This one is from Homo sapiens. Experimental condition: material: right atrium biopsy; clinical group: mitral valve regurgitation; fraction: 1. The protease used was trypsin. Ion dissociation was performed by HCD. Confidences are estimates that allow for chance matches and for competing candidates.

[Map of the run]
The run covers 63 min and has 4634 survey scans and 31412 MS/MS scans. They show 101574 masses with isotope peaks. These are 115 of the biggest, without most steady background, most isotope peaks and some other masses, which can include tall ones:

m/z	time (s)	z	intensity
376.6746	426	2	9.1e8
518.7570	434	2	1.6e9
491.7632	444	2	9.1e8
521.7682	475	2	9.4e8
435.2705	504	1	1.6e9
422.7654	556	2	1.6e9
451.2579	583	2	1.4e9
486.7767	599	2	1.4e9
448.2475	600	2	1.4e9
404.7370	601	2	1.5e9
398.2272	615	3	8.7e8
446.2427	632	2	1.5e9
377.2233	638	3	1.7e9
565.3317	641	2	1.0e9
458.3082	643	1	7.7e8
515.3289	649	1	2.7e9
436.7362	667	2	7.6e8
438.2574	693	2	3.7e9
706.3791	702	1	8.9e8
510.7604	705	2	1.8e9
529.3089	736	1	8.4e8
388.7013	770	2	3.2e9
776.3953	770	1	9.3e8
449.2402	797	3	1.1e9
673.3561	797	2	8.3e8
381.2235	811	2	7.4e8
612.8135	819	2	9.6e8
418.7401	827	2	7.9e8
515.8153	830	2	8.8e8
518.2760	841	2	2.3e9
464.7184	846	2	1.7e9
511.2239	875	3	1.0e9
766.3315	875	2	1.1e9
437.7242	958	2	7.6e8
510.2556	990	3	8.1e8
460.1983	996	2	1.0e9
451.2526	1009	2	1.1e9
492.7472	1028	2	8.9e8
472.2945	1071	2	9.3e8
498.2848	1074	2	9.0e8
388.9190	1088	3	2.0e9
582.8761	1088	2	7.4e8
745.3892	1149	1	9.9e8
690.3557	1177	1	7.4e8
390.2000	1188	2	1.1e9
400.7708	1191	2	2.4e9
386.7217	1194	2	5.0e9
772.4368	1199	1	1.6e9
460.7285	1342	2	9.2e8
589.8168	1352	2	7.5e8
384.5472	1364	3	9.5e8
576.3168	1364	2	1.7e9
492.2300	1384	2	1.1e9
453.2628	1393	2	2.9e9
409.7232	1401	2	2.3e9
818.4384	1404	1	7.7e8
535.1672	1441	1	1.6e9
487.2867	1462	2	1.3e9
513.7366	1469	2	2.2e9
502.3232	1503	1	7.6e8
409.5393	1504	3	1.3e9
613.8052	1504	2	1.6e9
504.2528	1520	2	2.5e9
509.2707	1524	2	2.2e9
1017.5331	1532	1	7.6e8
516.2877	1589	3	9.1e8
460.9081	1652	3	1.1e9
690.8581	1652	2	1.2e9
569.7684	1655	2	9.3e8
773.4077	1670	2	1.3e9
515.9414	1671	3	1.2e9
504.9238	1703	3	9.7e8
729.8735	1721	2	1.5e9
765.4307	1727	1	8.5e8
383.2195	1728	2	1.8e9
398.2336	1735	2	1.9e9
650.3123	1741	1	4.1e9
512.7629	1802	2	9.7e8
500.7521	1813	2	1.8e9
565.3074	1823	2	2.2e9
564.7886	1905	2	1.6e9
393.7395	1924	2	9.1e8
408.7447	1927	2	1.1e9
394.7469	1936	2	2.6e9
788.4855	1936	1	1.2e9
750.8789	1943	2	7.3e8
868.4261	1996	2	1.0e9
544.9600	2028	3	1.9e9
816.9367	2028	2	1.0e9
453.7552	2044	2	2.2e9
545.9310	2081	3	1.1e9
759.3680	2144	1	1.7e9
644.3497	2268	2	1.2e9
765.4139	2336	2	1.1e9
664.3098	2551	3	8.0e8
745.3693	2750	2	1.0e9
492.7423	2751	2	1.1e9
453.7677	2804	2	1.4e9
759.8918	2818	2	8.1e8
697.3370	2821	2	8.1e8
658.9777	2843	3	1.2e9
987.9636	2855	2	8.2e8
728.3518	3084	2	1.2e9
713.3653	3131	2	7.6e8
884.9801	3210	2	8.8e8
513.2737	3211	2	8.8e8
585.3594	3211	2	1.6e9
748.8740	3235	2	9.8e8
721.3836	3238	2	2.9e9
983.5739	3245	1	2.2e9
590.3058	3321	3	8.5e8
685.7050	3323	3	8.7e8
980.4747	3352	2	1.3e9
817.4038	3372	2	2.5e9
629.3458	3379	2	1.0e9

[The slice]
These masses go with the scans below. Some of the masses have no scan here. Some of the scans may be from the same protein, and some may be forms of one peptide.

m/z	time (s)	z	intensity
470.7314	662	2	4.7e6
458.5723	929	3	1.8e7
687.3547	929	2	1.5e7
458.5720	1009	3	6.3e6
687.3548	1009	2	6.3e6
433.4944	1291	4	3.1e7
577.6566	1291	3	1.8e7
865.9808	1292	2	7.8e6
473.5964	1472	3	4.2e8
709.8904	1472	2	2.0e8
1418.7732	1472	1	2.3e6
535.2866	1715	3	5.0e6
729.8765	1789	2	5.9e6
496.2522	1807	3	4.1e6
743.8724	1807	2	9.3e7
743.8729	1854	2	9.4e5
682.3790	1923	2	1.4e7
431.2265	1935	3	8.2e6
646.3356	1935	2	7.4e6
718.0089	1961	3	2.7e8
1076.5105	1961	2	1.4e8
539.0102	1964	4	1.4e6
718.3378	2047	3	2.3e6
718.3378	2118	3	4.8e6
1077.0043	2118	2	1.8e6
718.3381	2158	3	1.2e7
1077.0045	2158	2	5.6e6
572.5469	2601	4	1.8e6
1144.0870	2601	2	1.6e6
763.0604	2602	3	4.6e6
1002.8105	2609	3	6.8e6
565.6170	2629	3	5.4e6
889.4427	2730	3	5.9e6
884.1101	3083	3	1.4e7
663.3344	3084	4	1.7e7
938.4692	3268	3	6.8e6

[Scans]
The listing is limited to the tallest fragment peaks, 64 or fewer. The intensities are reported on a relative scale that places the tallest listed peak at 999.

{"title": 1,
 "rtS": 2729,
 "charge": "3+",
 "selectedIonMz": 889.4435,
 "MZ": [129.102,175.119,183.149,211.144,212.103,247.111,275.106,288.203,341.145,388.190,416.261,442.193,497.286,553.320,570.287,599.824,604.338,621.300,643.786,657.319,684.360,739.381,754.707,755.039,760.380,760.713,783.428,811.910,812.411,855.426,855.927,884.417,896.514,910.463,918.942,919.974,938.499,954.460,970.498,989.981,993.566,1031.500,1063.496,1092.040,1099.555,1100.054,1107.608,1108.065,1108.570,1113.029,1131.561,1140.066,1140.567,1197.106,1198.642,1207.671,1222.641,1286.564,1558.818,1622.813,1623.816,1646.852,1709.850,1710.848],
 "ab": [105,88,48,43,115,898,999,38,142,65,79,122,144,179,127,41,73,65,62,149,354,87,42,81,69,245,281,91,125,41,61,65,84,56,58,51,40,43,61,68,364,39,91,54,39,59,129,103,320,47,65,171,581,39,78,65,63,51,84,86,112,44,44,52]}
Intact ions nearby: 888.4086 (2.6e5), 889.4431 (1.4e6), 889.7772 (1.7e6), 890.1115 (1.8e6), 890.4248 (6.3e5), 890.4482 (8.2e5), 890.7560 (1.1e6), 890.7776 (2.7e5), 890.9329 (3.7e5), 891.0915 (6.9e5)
Labelled peaks: no ion series assigned
Ranking: none found

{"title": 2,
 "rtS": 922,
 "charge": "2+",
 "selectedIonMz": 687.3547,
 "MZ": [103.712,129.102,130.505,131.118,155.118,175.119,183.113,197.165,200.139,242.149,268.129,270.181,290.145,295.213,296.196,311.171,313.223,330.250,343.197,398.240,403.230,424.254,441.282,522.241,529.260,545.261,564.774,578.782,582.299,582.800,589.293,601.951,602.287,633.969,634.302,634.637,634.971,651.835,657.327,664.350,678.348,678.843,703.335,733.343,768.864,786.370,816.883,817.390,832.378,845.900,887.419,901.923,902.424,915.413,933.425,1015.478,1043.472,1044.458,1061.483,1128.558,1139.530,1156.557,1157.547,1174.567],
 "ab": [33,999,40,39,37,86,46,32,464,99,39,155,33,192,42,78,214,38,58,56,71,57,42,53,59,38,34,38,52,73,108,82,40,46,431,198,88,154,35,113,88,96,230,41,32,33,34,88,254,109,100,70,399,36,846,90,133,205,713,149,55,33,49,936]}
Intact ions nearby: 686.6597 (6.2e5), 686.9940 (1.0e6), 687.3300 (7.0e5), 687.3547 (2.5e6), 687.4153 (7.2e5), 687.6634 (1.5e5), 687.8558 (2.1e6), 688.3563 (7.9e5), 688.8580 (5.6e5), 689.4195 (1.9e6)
Labelled peaks: y1+ (175.119), b2-NH3+ (183.113), b2+ (200.139), internal LQ (242.149), y2+ (290.145), b3-H2O+ (295.213), b3-NH3+ (296.196), b3+ (313.223), internal LQT (343.197), y3+ (403.230), b4-NH3+ (424.254), b4+ (441.282), y9-H2O++ (522.241), y10-H2O++ (578.782), y5+ (589.293), y11++ (651.835), precursor-H2O++ (678.348), precursor-NH3++ (678.843), y6+ (703.335), y7+ (832.378), y8-H2O+ (915.413), y8+ (933.425), y9-H2O+ (1043.472), y9-NH3+ (1044.458), y9+ (1061.483), y10-H2O+ (1156.557), y10-NH3+ (1157.547), y10+ (1174.567)
Ranking:
#1 AKLQTENGELS[Formyl]R 0.90

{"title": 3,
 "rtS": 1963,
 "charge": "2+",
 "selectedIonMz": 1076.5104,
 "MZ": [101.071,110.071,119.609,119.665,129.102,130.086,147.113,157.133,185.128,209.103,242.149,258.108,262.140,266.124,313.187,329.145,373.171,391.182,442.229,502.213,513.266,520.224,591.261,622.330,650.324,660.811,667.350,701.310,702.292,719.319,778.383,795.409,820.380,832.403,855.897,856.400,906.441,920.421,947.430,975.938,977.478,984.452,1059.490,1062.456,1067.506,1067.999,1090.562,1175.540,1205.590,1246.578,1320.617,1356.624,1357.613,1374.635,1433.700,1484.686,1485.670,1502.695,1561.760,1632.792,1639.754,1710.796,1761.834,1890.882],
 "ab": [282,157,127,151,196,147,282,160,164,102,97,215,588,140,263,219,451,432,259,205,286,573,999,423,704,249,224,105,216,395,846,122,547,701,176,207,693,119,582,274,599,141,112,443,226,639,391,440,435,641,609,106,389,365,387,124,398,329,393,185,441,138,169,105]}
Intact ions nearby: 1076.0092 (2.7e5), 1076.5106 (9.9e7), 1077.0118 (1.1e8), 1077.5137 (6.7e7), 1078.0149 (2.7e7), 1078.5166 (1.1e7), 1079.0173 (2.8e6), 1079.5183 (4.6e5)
Labelled peaks: imm Q (101.071), imm H (110.071), y1-H2O+ (129.102), y1-NH3+ (130.086), y1+ (147.113), a2+ (157.133), b2+ (185.128), internal AH (209.103), internal LQ (242.149), internal QE (258.108), y2+ (262.140), internal HQ (266.124), b3+ (313.187), internal QEA (329.145), y3-H2O+ (373.171), y3+ (391.182), b4+ (442.229), y4-H2O+ (502.213), b5+ (513.266), y4+ (520.224), y5+ (591.261), a6+ (622.330), b6+ (650.324), b12++ (660.811), y6-H2O+ (701.310), y6-NH3+ (702.292), y6+ (719.319), b7+ (778.383), y14++ (820.380), y7+ (832.403), y15++ (855.897), y15++ iso1 (856.400), b8+ (906.441), y16++ (920.421), y8+ (947.430), y17-NH3++ (975.938), b9+ (977.478), y17++ (984.452), y9+ (1062.456), precursor-H2O++ (1067.506), precursor-NH3++ (1067.999), b10+ (1090.562), y10+ (1175.540), b11+ (1205.590), y11+ (1246.578), b12+ (1320.617), y12-H2O+ (1356.624), y12-NH3+ (1357.613), y12+ (1374.635), b13+ (1433.700), y13-H2O+ (1484.686), y13-NH3+ (1485.670), y13+ (1502.695), b14+ (1561.760), b15+ (1632.792), y14+ (1639.754), y15+ (1710.796), b16+ (1761.834), b17+ (1890.882)
Ranking:
#1 ALQEAHQQALDDLQAEEDK 0.99

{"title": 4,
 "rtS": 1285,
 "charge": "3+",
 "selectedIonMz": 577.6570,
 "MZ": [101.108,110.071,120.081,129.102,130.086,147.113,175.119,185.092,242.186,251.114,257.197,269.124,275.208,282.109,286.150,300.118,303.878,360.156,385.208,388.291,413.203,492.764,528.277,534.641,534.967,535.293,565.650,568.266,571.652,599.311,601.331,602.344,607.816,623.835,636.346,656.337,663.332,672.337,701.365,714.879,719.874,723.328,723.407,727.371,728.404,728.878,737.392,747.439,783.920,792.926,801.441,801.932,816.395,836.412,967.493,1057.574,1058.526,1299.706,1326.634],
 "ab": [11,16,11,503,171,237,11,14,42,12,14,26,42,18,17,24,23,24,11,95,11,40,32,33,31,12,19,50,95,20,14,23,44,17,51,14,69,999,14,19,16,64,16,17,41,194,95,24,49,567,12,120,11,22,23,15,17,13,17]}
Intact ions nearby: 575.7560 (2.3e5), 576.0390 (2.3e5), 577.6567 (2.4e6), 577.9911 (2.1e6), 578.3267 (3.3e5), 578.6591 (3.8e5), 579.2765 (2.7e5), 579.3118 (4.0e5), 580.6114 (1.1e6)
Labelled peaks: imm K (101.108), imm F (120.081), y1-H2O+ (129.102), y1-NH3+ (130.086), y1+ (147.113), internal LK (242.186), y2-H2O+ (257.197), b2-NH3+ (269.124), y2+ (275.208), b2+ (286.150), internal PFD (360.156), y3+ (388.291), b8++ (492.764), b4+ (528.277), y13+++ (534.641), precursor-H2O+++ (571.652), b5+ (599.311), internal PFDLK (601.331), y10++ (602.344), b11-H2O++ (663.332), b11++ (672.337), b12-H2O++ (719.874), y12++ (723.407), b6+ (727.371), b12++ (728.878), y6+ (747.439), b13-H2O++ (783.920), b13++ (792.926), b8-NH3+ (967.493), b11-NH3+ (1326.634)
Ranking:
#1 ERLEAQTRPFDLKK 0.99

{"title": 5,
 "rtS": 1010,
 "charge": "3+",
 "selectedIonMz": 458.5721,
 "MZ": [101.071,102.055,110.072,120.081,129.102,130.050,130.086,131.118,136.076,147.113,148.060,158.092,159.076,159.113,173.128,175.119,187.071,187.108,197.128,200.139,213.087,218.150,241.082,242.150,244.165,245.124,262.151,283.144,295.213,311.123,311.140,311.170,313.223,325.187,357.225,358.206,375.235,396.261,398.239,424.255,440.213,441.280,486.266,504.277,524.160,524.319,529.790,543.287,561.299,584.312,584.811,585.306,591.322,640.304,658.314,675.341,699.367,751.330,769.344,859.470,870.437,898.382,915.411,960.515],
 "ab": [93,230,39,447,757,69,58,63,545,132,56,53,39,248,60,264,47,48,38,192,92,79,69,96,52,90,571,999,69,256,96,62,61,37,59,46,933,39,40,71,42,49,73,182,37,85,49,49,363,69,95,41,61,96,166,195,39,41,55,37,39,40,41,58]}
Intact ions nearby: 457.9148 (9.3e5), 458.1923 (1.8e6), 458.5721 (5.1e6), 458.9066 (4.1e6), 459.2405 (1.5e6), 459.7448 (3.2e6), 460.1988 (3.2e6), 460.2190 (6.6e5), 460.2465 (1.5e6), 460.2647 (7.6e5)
The same neutral mass as scan 2, at another charge. A modification may sit on another residue here, which would move the fragments between the two sites. The peaks in common include scan 2's b2+, b3+, b4+ and y1+.
Labelled peaks: imm Q (101.071), imm E (102.055), y1-NH3+ (158.092), y1+ (175.119), b2+ (200.139), y2-NH3+ (245.124), y2+ (262.151), b3-H2O+ (295.213), b3+ (313.223), y3-H2O+ (357.225), y3-NH3+ (358.206), y3+ (375.235), b4-NH3+ (424.255), b4+ (441.280), y4-H2O+ (486.266), y4+ (504.277), y5-H2O+ (543.287), y5+ (561.299), y6-NH3+ (658.314), y6+ (675.341), b6+ (699.367), b8+ (870.437), y8-H2O+ (915.411)
Ranking:
#1 AKLQT[Formyl]ENGELSR 0.70
#2 anything else 0.30

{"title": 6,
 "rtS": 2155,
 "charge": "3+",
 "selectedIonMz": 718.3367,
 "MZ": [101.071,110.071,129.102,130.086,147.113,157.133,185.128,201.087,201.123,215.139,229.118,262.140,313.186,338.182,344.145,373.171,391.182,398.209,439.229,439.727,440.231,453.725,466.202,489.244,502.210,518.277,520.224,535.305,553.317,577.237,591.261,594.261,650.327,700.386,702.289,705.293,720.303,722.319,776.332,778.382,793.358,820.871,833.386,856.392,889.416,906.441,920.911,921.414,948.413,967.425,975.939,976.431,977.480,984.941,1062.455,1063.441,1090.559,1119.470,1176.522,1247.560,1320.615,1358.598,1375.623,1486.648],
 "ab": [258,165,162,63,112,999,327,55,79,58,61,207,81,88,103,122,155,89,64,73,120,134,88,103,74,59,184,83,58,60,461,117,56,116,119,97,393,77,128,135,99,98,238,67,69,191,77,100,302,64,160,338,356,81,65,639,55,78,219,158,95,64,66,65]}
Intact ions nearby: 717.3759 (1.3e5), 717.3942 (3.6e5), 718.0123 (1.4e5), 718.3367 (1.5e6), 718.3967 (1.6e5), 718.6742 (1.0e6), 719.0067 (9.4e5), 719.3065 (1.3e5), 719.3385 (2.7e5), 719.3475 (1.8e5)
Relative to scan 3, the neutral mass is about 0.98 Da heavier. The peaks in common include scan 3's b9+, b10+, b12+, y1+, y2+, y3+, y4+ and y5+. Shifted by that mass: scan 3's y6+ to 720.303, y7+ to 833.386, y8+ to 948.413, y9+ to 1063.441, y10+ to 1176.522.
Labelled peaks: imm Q (101.071), imm H (110.071), y1-H2O+ (129.102), y1-NH3+ (130.086), y1+ (147.113), a2+ (157.133), b2+ (185.128), internal EA (201.087), internal LD-CO (201.123), internal LD (229.118), y2+ (262.140), b3+ (313.186), internal LDD (344.145), y3-H2O+ (373.171), y3+ (391.182), b8++ (453.725), y8-NH3++ (466.202), b9++ (489.244), y4-H2O+ (502.210), y4+ (520.224), y5+ (591.261), b6+ (650.327), y6-H2O+ (702.289), y6+ (720.303), b7+ (778.382), y14++ (820.871), y7+ (833.386), y15++ (856.392), b8-NH3+ (889.416), b8+ (906.441), y16++ (920.911), y16++ iso1 (921.414), y8+ (948.413), y17-H2O++ (975.939), y17-NH3++ (976.431), b9+ (977.480), y17++ (984.941), y9+ (1063.441), b10+ (1090.559), y10+ (1176.522), y11+ (1247.560), b12+ (1320.615), y12-NH3+ (1358.598), y12+ (1375.623), y13-NH3+ (1486.648)
Ranking:
#1 ALQEAHQQALDDLQ[Deamidated]AEEDK 0.99

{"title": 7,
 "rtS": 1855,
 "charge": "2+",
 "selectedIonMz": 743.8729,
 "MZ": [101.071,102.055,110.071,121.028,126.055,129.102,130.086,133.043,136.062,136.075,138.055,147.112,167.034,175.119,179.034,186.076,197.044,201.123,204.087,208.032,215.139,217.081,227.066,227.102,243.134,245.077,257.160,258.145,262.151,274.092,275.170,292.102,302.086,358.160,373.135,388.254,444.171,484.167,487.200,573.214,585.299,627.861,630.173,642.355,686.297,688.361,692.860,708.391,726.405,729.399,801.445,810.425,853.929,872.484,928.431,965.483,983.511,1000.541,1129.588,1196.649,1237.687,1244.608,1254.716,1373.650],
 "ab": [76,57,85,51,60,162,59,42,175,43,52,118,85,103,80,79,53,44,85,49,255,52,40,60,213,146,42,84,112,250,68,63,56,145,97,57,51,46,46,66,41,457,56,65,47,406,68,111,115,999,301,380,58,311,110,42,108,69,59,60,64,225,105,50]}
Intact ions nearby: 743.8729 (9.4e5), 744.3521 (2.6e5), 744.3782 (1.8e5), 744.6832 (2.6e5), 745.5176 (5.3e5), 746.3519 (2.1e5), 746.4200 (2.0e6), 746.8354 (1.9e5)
Labelled peaks: imm Q (101.071), imm E (102.055), y1-H2O+ (129.102), y1-NH3+ (130.086), y1+ (147.112), a2+ (215.139), b2+ (243.134), y2-H2O+ (257.160), y2-NH3+ (258.145), y2+ (275.170), b3+ (358.160), internal DEQ (373.135), y3+ (388.254), internal DEQA (444.171), b4+ (487.200), b6+ (686.297), y6+ (688.361), y7+ (801.445), y8+ (872.484), y9-NH3+ (983.511), y9+ (1000.541), y10+ (1129.588), y11+ (1244.608), y12+ (1373.650)
Ranking:
#1 IEDEQALGS[Formyl]QLQK 0.85
#2 anything else 0.15

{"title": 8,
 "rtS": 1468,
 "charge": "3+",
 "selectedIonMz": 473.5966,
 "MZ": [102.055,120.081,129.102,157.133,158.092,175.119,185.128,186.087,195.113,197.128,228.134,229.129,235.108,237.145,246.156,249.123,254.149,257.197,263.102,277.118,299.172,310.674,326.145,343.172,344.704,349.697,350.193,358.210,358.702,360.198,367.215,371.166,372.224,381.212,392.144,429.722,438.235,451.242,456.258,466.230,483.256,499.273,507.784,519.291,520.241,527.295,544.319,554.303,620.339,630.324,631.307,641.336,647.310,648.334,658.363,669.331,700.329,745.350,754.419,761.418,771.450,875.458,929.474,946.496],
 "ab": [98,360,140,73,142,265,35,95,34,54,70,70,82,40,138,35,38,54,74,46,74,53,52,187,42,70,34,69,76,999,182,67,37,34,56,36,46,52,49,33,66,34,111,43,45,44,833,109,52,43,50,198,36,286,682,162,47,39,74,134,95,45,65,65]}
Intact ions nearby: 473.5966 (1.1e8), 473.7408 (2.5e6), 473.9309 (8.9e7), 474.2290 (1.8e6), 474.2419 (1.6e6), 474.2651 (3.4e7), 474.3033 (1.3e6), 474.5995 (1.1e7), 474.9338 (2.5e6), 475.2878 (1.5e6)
Labelled peaks: imm E (102.055), imm F (120.081), b2++ (129.102), internal AL-CO (157.133), y1-NH3+ (158.092), y1+ (175.119), internal AL (185.128), internal NA (186.087), internal LN (228.134), y2-NH3+ (229.129), internal DF-CO (235.108), y4++ (237.145), y2+ (246.156), internal FE-CO (249.123), b2+ (257.197), internal DF (263.102), internal FE (277.118), internal LNA (299.172), y3-NH3+ (343.172), y3+ (360.198), b3+ (372.224), b6++ (381.212), internal DFE (392.144), b7-NH3++ (429.722), b7++ (438.235), y4-NH3+ (456.258), b4+ (519.291), internal KDFE (520.241), y5-NH3+ (527.295), y5+ (544.319), a5+ (620.339), b5-H2O+ (630.324), b5-NH3+ (631.307), y6-NH3+ (641.336), b5+ (648.334), y6+ (658.363), y7-NH3+ (754.419), b6+ (761.418), y7+ (771.450), b7+ (875.458), b8-NH3+ (929.474), b8+ (946.496)
Ranking:
#1 KKDFELNALNAR 0.99

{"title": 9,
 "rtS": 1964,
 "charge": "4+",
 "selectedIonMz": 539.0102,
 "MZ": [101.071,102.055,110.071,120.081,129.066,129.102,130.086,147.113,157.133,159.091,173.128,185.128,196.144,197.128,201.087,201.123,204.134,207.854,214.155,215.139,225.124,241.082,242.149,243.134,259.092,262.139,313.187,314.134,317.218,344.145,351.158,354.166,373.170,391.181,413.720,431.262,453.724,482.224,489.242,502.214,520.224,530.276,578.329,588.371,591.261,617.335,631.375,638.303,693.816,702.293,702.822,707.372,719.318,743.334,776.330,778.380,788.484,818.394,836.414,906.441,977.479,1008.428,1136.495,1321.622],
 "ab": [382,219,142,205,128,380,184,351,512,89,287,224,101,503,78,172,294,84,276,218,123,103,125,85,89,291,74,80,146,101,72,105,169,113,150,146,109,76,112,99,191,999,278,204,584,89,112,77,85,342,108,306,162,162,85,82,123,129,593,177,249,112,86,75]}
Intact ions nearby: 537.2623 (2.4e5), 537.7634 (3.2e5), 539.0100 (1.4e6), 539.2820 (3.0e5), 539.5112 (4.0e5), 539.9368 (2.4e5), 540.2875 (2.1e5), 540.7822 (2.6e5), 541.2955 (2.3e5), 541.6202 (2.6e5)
Labelled peaks: imm Q (101.071), imm E (102.055), imm H (110.071), y1-H2O+ (129.102), y1-NH3+ (130.086), y1+ (147.113), a2+ (157.133), b2+ (185.128), y2+ (262.139), b3+ (313.187), internal LDD (344.145), y6-H2O++ (351.158), y3-H2O+ (373.170), y3+ (391.181), b8++ (453.724), b9++ (489.242), y4-H2O+ (502.214), y4+ (520.224), y5+ (591.261), y6-NH3+ (702.293), y6+ (719.318), y13-NH3++ (743.334), b7+ (778.380), b8+ (906.441), b9+ (977.479)
Ranking:
#1 ALQEAHQQALDDLQAEEDK picked at isotope +1 0.99

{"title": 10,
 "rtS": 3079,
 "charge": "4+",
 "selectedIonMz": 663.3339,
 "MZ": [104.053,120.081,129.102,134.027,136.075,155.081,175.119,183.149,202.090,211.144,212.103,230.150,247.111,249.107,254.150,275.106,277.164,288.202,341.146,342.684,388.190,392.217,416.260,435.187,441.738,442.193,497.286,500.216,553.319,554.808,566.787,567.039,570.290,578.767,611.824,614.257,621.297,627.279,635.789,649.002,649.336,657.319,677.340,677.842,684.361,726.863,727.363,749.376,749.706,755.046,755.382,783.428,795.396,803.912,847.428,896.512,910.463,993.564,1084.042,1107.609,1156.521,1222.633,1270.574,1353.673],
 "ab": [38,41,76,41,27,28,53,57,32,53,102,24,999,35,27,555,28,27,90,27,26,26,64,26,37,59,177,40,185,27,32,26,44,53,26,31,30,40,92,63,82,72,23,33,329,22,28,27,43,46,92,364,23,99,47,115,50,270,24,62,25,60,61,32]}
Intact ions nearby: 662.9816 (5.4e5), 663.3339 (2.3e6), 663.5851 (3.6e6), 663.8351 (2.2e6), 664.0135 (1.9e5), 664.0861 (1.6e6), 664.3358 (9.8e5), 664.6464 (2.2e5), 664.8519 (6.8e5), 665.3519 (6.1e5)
Labelled peaks: no ion series assigned
Ranking: no reliable match

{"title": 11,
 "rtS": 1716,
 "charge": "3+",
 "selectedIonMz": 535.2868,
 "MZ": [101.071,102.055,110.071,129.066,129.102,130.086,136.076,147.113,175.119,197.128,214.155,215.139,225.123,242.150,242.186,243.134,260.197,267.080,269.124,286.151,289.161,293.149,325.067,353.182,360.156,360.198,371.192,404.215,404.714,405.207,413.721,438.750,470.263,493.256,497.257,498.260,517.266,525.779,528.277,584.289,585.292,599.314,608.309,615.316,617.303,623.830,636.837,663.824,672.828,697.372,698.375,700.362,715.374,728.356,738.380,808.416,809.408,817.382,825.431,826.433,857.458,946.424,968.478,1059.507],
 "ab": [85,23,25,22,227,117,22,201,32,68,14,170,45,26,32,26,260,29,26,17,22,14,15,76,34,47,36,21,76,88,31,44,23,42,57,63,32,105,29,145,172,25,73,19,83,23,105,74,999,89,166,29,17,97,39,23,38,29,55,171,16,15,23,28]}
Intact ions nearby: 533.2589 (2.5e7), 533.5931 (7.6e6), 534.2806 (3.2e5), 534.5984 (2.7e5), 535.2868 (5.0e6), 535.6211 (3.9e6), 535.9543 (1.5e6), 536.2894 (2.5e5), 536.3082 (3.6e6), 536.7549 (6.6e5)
Compared with scan 4, the neutral mass is about 127.11 Da lighter. The peaks in common include scan 4's b2+, b4+, b5+ and y1+.
Labelled peaks: a1+ (102.055), y1-H2O+ (129.102), y1-NH3+ (130.086), y1+ (147.113), internal LE-CO (215.139), internal LE-H2O (225.123), y2-H2O+ (242.186), internal LE (243.134), y2+ (260.197), b2-NH3+ (269.124), b2+ (286.151), internal PFD (360.156), y7++ (438.750), b8++ (493.256), b4+ (528.277), b5+ (599.314), b10++ (615.316), b11-H2O++ (663.824), b11++ (672.828), a6+ (700.362), b6+ (728.356), b8-NH3+ (968.478)
Ranking:
#1 ERLEAQ[Deamidated]TRPFDLK 0.99

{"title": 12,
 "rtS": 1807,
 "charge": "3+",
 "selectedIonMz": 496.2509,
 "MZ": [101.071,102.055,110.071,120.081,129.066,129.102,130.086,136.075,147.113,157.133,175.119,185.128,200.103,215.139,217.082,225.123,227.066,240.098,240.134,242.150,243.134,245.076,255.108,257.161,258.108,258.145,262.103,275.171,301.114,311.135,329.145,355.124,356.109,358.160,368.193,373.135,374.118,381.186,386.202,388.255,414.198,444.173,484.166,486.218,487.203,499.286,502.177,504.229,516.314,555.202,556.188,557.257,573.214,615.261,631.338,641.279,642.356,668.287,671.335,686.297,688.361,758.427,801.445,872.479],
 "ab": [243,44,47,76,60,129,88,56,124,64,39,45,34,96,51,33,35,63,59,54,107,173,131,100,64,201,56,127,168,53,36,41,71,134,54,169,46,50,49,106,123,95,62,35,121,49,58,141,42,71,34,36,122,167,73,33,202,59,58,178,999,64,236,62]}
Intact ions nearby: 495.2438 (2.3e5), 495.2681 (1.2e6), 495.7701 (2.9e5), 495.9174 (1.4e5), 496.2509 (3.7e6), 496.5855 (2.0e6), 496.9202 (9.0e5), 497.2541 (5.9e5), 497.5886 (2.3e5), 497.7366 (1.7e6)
Same neutral mass as scan 7, in a different charge state. Shared peaks include that scan's b4+, b6+, y1+, y2+, y3+, y6+, y7+ and y8+.
Labelled peaks: imm Q (101.071), imm E (102.055), y1-H2O+ (129.102), y1-NH3+ (130.086), y1+ (147.113), internal AL-CO (157.133), internal AL (185.128), internal QA (200.103), a2+ (215.139), internal ED-CO (217.082), b2-H2O+ (225.123), internal ED-H2O (227.066), internal EQ-H2O (240.098), internal QL (242.150), b2+ (243.134), internal ED (245.076), y2-H2O+ (257.161), internal EQ (258.108), y2-NH3+ (258.145), y2+ (275.171), internal GS[Formyl]Q (301.114), internal EQA-H2O (311.135), internal EQA (329.145), internal DEQ-H2O (355.124), internal EDE-H2O (356.109), b3+ (358.160), internal DEQ (373.135), internal EDE (374.118), y3+ (388.255), internal LGS[Formyl]Q (414.198), internal DEQA (444.173), b4+ (487.203), y4-NH3+ (499.286), internal EDEQ (502.177), y4+ (516.314), b5+ (615.261), y5+ (631.338), b6-H2O+ (668.287), y6-NH3+ (671.335), b6+ (686.297), y6+ (688.361), y7+ (801.445), y8+ (872.479)
Ranking:
#1 IEDEQALGS[Formyl]QLQK 0.90

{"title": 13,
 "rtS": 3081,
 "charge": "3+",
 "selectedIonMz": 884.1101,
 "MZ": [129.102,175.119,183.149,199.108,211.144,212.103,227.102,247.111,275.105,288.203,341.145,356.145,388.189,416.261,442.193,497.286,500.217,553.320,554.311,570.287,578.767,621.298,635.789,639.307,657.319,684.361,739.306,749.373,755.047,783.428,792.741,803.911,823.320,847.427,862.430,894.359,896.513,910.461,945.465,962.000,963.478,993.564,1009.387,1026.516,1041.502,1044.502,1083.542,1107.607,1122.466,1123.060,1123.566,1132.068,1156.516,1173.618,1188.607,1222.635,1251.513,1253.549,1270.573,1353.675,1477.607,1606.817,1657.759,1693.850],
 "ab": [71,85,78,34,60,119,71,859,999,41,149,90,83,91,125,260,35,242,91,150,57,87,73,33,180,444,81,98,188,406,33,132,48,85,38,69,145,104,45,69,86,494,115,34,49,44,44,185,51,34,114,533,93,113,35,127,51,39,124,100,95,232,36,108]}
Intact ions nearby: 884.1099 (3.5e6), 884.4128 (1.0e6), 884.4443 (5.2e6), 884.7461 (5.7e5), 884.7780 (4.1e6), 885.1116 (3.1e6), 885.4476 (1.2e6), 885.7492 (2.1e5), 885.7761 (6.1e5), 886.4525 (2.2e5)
Labelled peaks: no ion series assigned
Ranking: no confident match

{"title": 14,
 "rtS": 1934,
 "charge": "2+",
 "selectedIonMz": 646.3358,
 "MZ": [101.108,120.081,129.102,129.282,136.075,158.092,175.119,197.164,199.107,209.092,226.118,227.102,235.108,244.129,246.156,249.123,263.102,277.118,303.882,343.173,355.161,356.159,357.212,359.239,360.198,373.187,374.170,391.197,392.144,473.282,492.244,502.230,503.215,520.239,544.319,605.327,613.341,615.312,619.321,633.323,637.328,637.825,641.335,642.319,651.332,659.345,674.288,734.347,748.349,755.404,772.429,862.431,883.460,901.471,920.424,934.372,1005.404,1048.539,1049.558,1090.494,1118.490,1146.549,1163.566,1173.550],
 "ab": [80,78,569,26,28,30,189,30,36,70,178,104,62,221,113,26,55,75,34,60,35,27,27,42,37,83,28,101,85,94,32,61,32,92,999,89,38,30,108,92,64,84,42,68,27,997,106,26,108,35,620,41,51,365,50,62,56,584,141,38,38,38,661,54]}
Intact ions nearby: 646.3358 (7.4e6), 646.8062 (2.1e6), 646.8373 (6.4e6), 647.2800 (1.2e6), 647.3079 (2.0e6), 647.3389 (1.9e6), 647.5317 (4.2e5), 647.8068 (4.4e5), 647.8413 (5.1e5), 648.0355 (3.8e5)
Against scan 8, this peptide measures about 127.11 Da lighter. Shared peaks include that scan's y1+, y2+, y3+ and y5+. Moved by the same mass: that scan's b7+ to 748.349 (b6+ here).
Labelled peaks: a1+ (101.108), imm F (120.081), y1-NH3+ (158.092), y1+ (175.119), b2-H2O+ (226.118), b2-NH3+ (227.102), internal DF-CO (235.108), b2+ (244.129), y2+ (246.156), internal FE-CO (249.123), internal DF (263.102), internal FE (277.118), y3-NH3+ (343.173), y3+ (360.198), b3-H2O+ (373.187), b3-NH3+ (374.170), b3+ (391.197), internal DFE (392.144), y4+ (473.282), a4+ (492.244), b4-H2O+ (502.230), b4-NH3+ (503.215), b4+ (520.239), y5+ (544.319), a5+ (605.327), b5-H2O+ (615.312), b5+ (633.323), precursor-H2O++ (637.328), precursor-NH3++ (637.825), y6-NH3+ (642.319), y6+ (659.345), b6+ (748.349), y7-NH3+ (755.404), y7+ (772.429), y8-H2O+ (883.460), y8+ (901.471), y9+ (1048.539), y10-NH3+ (1146.549), y10+ (1163.566)
Ranking:
#1 KDFELN[Deamidated]ALNAR 0.99

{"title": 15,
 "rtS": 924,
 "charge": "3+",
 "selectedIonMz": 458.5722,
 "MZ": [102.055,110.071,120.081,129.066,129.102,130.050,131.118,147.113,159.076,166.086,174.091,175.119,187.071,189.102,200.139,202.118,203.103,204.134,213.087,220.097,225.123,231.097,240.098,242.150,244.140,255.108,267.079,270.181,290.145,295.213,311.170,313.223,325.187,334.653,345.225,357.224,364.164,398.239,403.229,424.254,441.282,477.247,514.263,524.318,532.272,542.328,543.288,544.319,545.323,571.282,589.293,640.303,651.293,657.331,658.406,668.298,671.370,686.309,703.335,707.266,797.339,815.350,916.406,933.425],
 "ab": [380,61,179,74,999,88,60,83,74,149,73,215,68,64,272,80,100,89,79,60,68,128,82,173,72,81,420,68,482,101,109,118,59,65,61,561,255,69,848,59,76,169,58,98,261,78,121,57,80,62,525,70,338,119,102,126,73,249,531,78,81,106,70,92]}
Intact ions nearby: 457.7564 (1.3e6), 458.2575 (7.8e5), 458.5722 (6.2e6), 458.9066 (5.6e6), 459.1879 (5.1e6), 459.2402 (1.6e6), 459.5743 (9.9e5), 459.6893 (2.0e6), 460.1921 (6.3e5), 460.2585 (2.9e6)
The same neutral mass as scan 2, at another charge and at about the same time. Shared peaks include scan 2's b3+, b4+, y1+, y2+, y3+, y5+, y6+ and y8+.
Labelled peaks: imm E (102.055), internal GE-CO (159.076), y1+ (175.119), internal GE (187.071), b2+ (200.139), y3++ (202.118), internal TE-CO (203.103), internal TE-H2O (213.087), internal TE (231.097), internal LQ (242.150), y2+ (290.145), b3-H2O+ (295.213), b3+ (313.223), y3+ (403.229), b4-NH3+ (424.254), b4+ (441.282), y4-H2O+ (514.263), b5-H2O+ (524.318), y4+ (532.272), b5+ (542.328), y5-H2O+ (571.282), y5+ (589.293), b6+ (671.370), y6-NH3+ (686.309), y6+ (703.335), y7-NH3+ (815.350), y8-NH3+ (916.406), y8+ (933.425)
Ranking:
#1 AKLQTENGELS[Formyl]R 0.90

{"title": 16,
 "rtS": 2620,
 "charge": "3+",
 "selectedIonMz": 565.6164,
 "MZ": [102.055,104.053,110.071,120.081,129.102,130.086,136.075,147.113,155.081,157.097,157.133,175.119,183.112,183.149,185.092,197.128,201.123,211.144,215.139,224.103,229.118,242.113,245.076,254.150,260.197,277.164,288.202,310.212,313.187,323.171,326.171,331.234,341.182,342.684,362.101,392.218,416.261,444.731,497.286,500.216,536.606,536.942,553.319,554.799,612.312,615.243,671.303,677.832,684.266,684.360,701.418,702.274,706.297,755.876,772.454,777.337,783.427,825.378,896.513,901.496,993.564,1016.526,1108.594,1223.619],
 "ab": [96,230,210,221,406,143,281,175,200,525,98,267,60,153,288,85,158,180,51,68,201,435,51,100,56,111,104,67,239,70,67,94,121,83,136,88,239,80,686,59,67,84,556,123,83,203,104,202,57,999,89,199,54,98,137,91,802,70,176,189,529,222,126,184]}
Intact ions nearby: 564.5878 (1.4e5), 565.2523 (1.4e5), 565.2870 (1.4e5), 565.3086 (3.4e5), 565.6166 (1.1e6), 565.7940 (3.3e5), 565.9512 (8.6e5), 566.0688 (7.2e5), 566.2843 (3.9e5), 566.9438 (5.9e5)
Labelled peaks: imm M (104.053), imm H (110.071), internal PG (155.081), a2+ (157.097), y1+ (175.119), internal PL-CO (183.149), b2+ (185.092), internal PL (211.144), b3-H2O+ (224.103), b3+ (242.113), internal PGV (254.150), y4++ (277.164), y2+ (288.202), internal PLV (310.212), a4+ (313.187), b4-H2O+ (323.171), internal N[Deamidated]PL (326.171), b4+ (341.182), y5++ (342.684), internal MDN[Deamidated] (362.101), y6++ (392.218), y3+ (416.261), y8++ (497.286), internal PGVMD (500.216), y14+++ (536.606), y14+++ iso1 (536.942), y4+ (553.319), y9++ (554.799), y10++ (612.312), internal PGVMDN[Deamidated] (615.243), y11++ (677.832), b7-H2O+ (684.266), y5+ (684.360), b7+ (702.274), y13++ (755.876), y6+ (783.427), y7+ (896.513), y8+ (993.564), y9+ (1108.594), y10+ (1223.619)
Ranking:
#1 SPGVMDN[Deamidated]PLVMHQLR 0.99

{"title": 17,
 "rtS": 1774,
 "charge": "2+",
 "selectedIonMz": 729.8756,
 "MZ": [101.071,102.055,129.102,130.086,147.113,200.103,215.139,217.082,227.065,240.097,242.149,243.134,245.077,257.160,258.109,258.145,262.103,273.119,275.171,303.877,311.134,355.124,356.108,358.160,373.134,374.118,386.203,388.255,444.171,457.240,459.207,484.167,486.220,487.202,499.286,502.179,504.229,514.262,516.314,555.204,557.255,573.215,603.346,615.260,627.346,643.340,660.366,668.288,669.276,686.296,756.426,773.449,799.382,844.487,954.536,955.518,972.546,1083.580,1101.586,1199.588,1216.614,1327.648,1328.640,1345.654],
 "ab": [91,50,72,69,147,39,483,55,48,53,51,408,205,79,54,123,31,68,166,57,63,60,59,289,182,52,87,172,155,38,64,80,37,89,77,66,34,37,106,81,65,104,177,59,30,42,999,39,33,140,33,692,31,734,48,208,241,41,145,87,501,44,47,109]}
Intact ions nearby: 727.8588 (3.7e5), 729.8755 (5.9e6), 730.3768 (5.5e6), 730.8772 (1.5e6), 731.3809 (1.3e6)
Compared with scan 12, the neutral mass is about 27.99 Da lighter. Recurring here: that scan's b3+, b4+, b5+, b6+, y1+, y2+, y3+ and y4+. Shifted by that mass: that scan's y5+ to 603.346, y6+ to 660.366, y7+ to 773.449, y8+ to 844.487.
Labelled peaks: imm Q (101.071), imm E (102.055), y1-H2O+ (129.102), y1-NH3+ (130.086), y1+ (147.113), internal QA (200.103), a2+ (215.139), internal ED-CO (217.082), internal ED-H2O (227.065), internal EQ-H2O (240.097), internal QL (242.149), b2+ (243.134), internal ED (245.077), y2-H2O+ (257.160), internal EQ (258.109), y2-NH3+ (258.145), internal GSQ (273.119), y2+ (275.171), internal DEQ-H2O (355.124), internal EDE-H2O (356.108), b3+ (358.160), internal DEQ (373.134), internal EDE (374.118), internal LGSQ (386.203), y3+ (388.255), internal DEQA (444.171), internal SQLQ (457.240), a4+ (459.207), b4+ (487.202), y4-NH3+ (499.286), internal EDEQ (502.179), y4+ (516.314), y5+ (603.346), b5+ (615.260), y6-NH3+ (643.340), y6+ (660.366), b6-H2O+ (668.288), b6-NH3+ (669.276), b6+ (686.296), y7-NH3+ (756.426), y7+ (773.449), b7+ (799.382), y8+ (844.487), y9-H2O+ (954.536), y9-NH3+ (955.518), y9+ (972.546), y10-H2O+ (1083.580), y10+ (1101.586), y11-NH3+ (1199.588), y11+ (1216.614), y12-H2O+ (1327.648), y12-NH3+ (1328.640), y12+ (1345.654)
Ranking:
#1 IEDEQALGSQLQK 0.99

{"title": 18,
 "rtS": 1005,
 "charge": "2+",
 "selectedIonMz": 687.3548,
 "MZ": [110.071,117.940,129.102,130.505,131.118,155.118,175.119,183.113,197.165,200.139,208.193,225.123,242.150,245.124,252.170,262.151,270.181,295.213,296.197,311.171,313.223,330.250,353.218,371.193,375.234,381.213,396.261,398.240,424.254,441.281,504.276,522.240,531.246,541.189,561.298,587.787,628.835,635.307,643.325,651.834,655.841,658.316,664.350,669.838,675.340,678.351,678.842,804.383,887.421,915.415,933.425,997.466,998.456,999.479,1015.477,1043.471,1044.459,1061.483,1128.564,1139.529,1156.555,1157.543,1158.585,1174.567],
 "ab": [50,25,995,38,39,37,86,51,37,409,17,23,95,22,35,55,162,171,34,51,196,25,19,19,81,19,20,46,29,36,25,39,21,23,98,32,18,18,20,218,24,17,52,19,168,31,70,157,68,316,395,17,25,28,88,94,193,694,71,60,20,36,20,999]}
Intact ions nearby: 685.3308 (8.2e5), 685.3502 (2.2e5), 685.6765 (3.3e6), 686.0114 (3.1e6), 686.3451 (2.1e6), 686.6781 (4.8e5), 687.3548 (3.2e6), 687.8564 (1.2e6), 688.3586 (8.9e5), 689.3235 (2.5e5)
Same precursor as scan 2. A modification may sit on another residue here, which would move the fragments between the two sites. Recurring here: scan 2's b2+, b3+, b4+, y1+, y8+, y9+, y10+ and y11++.
Labelled peaks: y1+ (175.119), b2-NH3+ (183.113), b2+ (200.139), internal LQ (242.150), y2-NH3+ (245.124), y2+ (262.151), b3-H2O+ (295.213), b3-NH3+ (296.197), b3+ (313.223), internal LQT[Formyl] (371.193), y3+ (375.234), b4-NH3+ (424.254), b4+ (441.281), y4+ (504.276), y9-H2O++ (522.240), y9++ (531.246), y5+ (561.298), y10++ (587.787), y11-NH3++ (643.325), y11++ (651.834), y6-NH3+ (658.316), y6+ (675.340), precursor-H2O++ (678.351), precursor-NH3++ (678.842), y7+ (804.383), y8-H2O+ (915.415), y8+ (933.425), b9+ (999.479), y9-H2O+ (1043.471), y9-NH3+ (1044.459), y9+ (1061.483), y10-H2O+ (1156.555), y10-NH3+ (1157.543), y10+ (1174.567)
Ranking:
#1 AKLQT[Formyl]ENGELSR 0.90

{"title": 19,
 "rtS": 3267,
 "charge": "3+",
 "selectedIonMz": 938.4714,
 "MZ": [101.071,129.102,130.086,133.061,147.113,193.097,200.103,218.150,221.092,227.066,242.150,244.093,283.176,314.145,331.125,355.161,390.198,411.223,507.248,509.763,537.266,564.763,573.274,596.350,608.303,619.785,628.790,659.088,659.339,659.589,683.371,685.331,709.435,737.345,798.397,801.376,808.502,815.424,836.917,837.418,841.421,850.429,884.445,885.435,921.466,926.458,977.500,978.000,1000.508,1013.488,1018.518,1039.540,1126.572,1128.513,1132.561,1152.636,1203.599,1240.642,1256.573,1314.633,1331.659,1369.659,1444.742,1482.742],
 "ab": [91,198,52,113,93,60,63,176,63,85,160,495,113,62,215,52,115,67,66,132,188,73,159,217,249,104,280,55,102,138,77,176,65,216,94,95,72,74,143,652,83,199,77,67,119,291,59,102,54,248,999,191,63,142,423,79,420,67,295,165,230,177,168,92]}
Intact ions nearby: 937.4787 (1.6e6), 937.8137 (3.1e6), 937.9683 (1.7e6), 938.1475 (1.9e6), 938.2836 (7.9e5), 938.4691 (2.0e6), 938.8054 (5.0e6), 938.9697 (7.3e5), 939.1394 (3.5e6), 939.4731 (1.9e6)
Labelled peaks: imm Q (101.071), y1-H2O+ (129.102), y1-NH3+ (130.086), y1+ (147.113), internal QA (200.103), y2+ (218.150), b2-NH3+ (227.066), internal QI (242.150), b2+ (244.093), internal PGK (283.176), internal QAN (314.145), b3+ (331.125), y4+ (390.198), internal PALE (411.223), b10++ (507.248), y10++ (509.763), y5+ (537.266), b11++ (564.763), y6+ (608.303), b12-H2O++ (619.785), b12++ (628.790), b13++ (685.331), y7+ (737.345), b16++ (841.421), y8+ (850.429), b9+ (884.445), y9+ (921.466), y10-H2O+ (1000.508), b10+ (1013.488), y10+ (1018.518), b11+ (1128.513), y11+ (1132.561), y12+ (1203.599), b12+ (1256.573), y13-NH3+ (1314.633), y13+ (1331.659), b13+ (1369.659), y14+ (1444.742), b14+ (1482.742)
Ranking:
#1 DQSPGKGTLEDQIIQANPALEAFGN[Deamidated]AK 0.98

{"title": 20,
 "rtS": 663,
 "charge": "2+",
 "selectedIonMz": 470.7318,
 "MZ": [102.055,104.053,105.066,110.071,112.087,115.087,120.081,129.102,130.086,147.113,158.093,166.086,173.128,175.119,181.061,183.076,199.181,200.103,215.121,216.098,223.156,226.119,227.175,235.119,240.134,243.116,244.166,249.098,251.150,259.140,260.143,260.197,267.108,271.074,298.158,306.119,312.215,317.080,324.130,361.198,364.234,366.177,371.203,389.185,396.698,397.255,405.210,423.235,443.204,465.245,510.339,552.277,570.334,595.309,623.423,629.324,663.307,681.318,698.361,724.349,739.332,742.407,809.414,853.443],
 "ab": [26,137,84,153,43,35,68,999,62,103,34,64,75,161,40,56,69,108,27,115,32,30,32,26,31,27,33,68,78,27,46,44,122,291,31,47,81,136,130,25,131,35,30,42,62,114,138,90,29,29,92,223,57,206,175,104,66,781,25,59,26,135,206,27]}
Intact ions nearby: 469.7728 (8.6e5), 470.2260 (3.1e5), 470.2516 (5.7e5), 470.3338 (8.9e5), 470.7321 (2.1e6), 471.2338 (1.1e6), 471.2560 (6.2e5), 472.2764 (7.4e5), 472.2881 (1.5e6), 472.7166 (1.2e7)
Labelled peaks: imm E (102.055), imm M (104.053), imm R-NH3 (112.087), imm F (120.081), y1-NH3+ (158.093), y1+ (175.119), b2-NH3+ (243.116), y2-NH3+ (259.140), b2+ (260.143), b3+ (389.185), y6-NH3++ (396.698), y6++ (405.210), y3+ (423.235), y4+ (552.277), y5-H2O+ (663.307), y5+ (681.318), y6+ (809.414)
Ranking:
#1 MKEEFTR 0.99

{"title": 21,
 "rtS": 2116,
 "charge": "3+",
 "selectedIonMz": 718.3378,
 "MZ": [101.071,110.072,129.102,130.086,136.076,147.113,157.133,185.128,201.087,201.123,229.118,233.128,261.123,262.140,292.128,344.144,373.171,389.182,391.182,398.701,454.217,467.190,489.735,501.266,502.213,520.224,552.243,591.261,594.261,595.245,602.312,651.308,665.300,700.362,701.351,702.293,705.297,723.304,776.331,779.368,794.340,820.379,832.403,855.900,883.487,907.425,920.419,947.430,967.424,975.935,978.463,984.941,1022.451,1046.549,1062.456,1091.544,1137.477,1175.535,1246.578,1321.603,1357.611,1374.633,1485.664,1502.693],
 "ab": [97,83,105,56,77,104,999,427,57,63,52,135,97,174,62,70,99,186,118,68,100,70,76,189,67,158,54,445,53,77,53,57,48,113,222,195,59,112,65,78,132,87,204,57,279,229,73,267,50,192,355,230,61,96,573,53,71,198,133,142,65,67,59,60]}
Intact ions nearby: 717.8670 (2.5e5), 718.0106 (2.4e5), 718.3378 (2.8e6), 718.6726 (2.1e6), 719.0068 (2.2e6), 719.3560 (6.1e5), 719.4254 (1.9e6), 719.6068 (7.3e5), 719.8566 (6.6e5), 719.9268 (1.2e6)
Same precursor as scan 6. A modification may sit on another residue here, which would move the fragments between the two sites. The peaks in common include that scan's b2+, y1+, y2+, y3+, y4+, y5+ and y17++.
Labelled peaks: imm Q (101.071), imm H (110.072), y1-H2O+ (129.102), y1-NH3+ (130.086), y1+ (147.113), a2+ (157.133), b2+ (185.128), internal EA (201.087), internal LD-CO (201.123), internal LD (229.118), y2+ (262.140), internal LDD (344.144), y3-H2O+ (373.171), y3+ (391.182), b8++ (454.217), internal Q[Deamidated]EAH (467.190), b9++ (489.735), y4-H2O+ (502.213), y4+ (520.224), y5+ (591.261), b6+ (651.308), y6-NH3+ (702.293), b7+ (779.368), y14++ (820.379), y7+ (832.403), y15++ (855.900), b8+ (907.425), y16++ (920.419), y8+ (947.430), y17-H2O++ (975.935), b9+ (978.463), y17++ (984.941), y9+ (1062.456), b10+ (1091.544), y10+ (1175.535), y11+ (1246.578), b12+ (1321.603), y12-NH3+ (1357.611), y12+ (1374.633), y13-NH3+ (1485.664), y13+ (1502.693)
Ranking:
#1 ALQ[Deamidated]EAHQQALDDLQAEEDK 0.99

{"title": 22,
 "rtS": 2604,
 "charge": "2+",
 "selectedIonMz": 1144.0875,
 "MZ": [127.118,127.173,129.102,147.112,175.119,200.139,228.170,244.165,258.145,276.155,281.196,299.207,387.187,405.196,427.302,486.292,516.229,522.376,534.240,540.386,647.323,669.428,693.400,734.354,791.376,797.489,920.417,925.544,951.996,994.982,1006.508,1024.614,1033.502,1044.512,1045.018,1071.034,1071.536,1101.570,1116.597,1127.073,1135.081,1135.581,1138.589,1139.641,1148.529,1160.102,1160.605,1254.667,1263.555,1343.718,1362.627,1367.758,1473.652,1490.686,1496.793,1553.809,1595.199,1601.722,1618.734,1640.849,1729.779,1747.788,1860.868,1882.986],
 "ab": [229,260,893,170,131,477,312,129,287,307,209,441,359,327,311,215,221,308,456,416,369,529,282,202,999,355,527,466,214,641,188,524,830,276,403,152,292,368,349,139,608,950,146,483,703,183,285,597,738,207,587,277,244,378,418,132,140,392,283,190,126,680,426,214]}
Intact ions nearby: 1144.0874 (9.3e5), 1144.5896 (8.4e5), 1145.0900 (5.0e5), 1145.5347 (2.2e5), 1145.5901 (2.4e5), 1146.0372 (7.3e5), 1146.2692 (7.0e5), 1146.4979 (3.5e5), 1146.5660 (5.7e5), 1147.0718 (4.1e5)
Labelled peaks: y1-H2O+ (129.102), y1+ (147.112), b2+ (200.139), internal KV (228.170), y2-H2O+ (258.145), y2+ (276.155), b3-H2O+ (281.196), b3+ (299.207), y3-H2O+ (387.187), y3+ (405.196), b4+ (427.302), y4-H2O+ (516.229), b5-H2O+ (522.376), y4+ (534.240), b5+ (540.386), y5+ (647.323), b6+ (669.428), y6+ (734.354), y7+ (791.376), b7+ (797.489), y8+ (920.417), b8+ (925.544), y17++ (994.982), b18++ (1006.508), b9+ (1024.614), y9+ (1033.502), y18++ (1044.512), y18++ iso1 (1045.018), b19++ (1071.034), b19++ iso1 (1071.536), precursor-H2O++ (1135.081), precursor-NH3++ (1135.581), b10+ (1139.641), y10+ (1148.529), b11+ (1254.667), y11+ (1263.555), y12+ (1362.627), b12+ (1367.758), y13-NH3+ (1473.652), y13+ (1490.686), b13+ (1496.793), b14+ (1553.809), y14-NH3+ (1601.722), y14+ (1618.734), b15+ (1640.849), y15-H2O+ (1729.779), y15+ (1747.788), y16+ (1860.868), b17+ (1882.986)
Ranking:
#1 AKVKLEQQVDDLEGSLEQ[Deamidated]EK 0.99

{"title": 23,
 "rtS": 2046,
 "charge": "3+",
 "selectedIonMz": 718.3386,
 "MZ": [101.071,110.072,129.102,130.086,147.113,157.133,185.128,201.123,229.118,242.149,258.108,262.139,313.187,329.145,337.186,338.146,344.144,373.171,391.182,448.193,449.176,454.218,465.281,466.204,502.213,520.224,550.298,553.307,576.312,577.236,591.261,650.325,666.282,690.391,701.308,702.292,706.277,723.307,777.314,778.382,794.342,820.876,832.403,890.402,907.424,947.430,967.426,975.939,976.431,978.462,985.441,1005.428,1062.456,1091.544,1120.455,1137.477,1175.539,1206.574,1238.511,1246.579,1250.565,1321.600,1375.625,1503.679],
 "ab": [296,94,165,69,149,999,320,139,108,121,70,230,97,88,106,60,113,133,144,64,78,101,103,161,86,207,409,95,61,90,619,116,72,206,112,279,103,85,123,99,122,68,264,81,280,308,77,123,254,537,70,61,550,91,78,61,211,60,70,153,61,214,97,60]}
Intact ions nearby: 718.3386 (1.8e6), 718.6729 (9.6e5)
The same precursor as scan 21. A modification may sit on another residue here, which would move the fragments between the two sites. The peaks in common include scan 21's y3+, y4+, y5+, y7+, y8+, y9+, y10+ and y11+.
Labelled peaks: imm Q (101.071), imm H (110.072), y1-H2O+ (129.102), y1-NH3+ (130.086), y1+ (147.113), a2+ (157.133), b2+ (185.128), internal LD-CO (201.123), internal LD (229.118), internal LQ (242.149), internal QE (258.108), y2+ (262.139), b3+ (313.187), internal QEA (329.145), internal EAH (338.146), internal LDD (344.144), y3-H2O+ (373.171), y3+ (391.182), b8++ (454.218), internal QEAH (466.204), y4-H2O+ (502.213), y4+ (520.224), y5+ (591.261), b6+ (650.325), y6-H2O+ (701.308), y6-NH3+ (702.292), b7+ (778.382), y14++ (820.876), y7+ (832.403), b8-NH3+ (890.402), b8+ (907.424), y8+ (947.430), y17-H2O++ (975.939), y17-NH3++ (976.431), b9+ (978.462), y9+ (1062.456), b10+ (1091.544), y10+ (1175.539), b11+ (1206.574), y11+ (1246.579), b12+ (1321.600), y12+ (1375.625), y13+ (1503.679)
Ranking:
#1 ALQEAHQQ[Deamidated]ALDDLQAEEDK 0.98

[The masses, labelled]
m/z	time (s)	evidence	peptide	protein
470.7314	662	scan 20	MKEEFTR	MYH7
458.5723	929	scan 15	AKLQTENGELS[Formyl]R	MYH7
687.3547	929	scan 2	AKLQTENGELS[Formyl]R	MYH7
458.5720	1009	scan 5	AKLQT[Formyl]ENGELSR (uncertain)	MYH7, if the peptide is right
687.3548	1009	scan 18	AKLQT[Formyl]ENGELSR	MYH7
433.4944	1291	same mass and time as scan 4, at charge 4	ERLEAQTRPFDLKK	MYH7
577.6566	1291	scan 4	ERLEAQTRPFDLKK	MYH7
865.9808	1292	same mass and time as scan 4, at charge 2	ERLEAQTRPFDLKK	MYH7
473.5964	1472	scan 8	KKDFELNALNAR	MYH7
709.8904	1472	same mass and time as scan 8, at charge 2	KKDFELNALNAR	MYH7
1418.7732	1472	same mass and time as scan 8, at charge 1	KKDFELNALNAR	MYH7
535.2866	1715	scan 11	ERLEAQ[Deamidated]TRPFDLK	MYH7
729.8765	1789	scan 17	IEDEQALGSQLQK	MYH7
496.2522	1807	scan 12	IEDEQALGS[Formyl]QLQK	MYH7
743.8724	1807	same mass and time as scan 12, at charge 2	IEDEQALGS[Formyl]QLQK	MYH7
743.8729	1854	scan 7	IEDEQALGS[Formyl]QLQK	MYH7
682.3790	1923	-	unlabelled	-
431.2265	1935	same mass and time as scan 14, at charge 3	KDFELN[Deamidated]ALNAR	MYH7
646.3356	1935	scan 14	KDFELN[Deamidated]ALNAR	MYH7
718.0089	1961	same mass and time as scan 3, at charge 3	ALQEAHQQALDDLQAEEDK	MYH7 (or a close relative)
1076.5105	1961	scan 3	ALQEAHQQALDDLQAEEDK	MYH7 (or a close relative)
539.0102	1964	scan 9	ALQEAHQQALDDLQAEEDK picked at isotope +1	MYH7 (or a close relative)
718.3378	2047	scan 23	ALQEAHQQ[Deamidated]ALDDLQAEEDK	MYH7 (or a close relative)
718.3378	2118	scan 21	ALQ[Deamidated]EAHQQALDDLQAEEDK	MYH7 (or a close relative)
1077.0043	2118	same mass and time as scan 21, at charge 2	ALQ[Deamidated]EAHQQALDDLQAEEDK	MYH7 (or a close relative)
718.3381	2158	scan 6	ALQEAHQQALDDLQ[Deamidated]AEEDK	MYH7 (or a close relative)
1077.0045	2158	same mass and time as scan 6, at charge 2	ALQEAHQQALDDLQ[Deamidated]AEEDK	MYH7 (or a close relative)
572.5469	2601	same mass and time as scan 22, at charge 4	AKVKLEQQVDDLEGSLEQ[Deamidated]EK	MYH7
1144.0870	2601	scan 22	AKVKLEQQVDDLEGSLEQ[Deamidated]EK	MYH7
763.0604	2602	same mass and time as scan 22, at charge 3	AKVKLEQQVDDLEGSLEQ[Deamidated]EK	MYH7
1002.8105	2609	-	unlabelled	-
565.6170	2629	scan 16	SPGVMDN[Deamidated]PLVMHQLR	MYH7
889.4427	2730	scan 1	unlabelled	-
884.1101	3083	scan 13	unlabelled	-
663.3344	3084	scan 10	unlabelled	-
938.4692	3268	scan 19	DQSPGKGTLEDQIIQANPALEAFGN[Deamidated]AK	MYH7

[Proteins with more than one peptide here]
- Scans 2, 3, 4, 6, 7, 8, 9, 11, 12, 14, 15, 16, 17, 18, 19, 20, 21, 22 and 23: 11 peptides of Myosin-7 (MYH7, P12883). These scans cover residues 22-35, 208-234, 680-694, 852-858, 998-1016, 1023-1042, 1082-1106 and 1278-1289 of its 1935 residues. 1 of the peptides could also come from a close relative. Scan 5 may belong here too.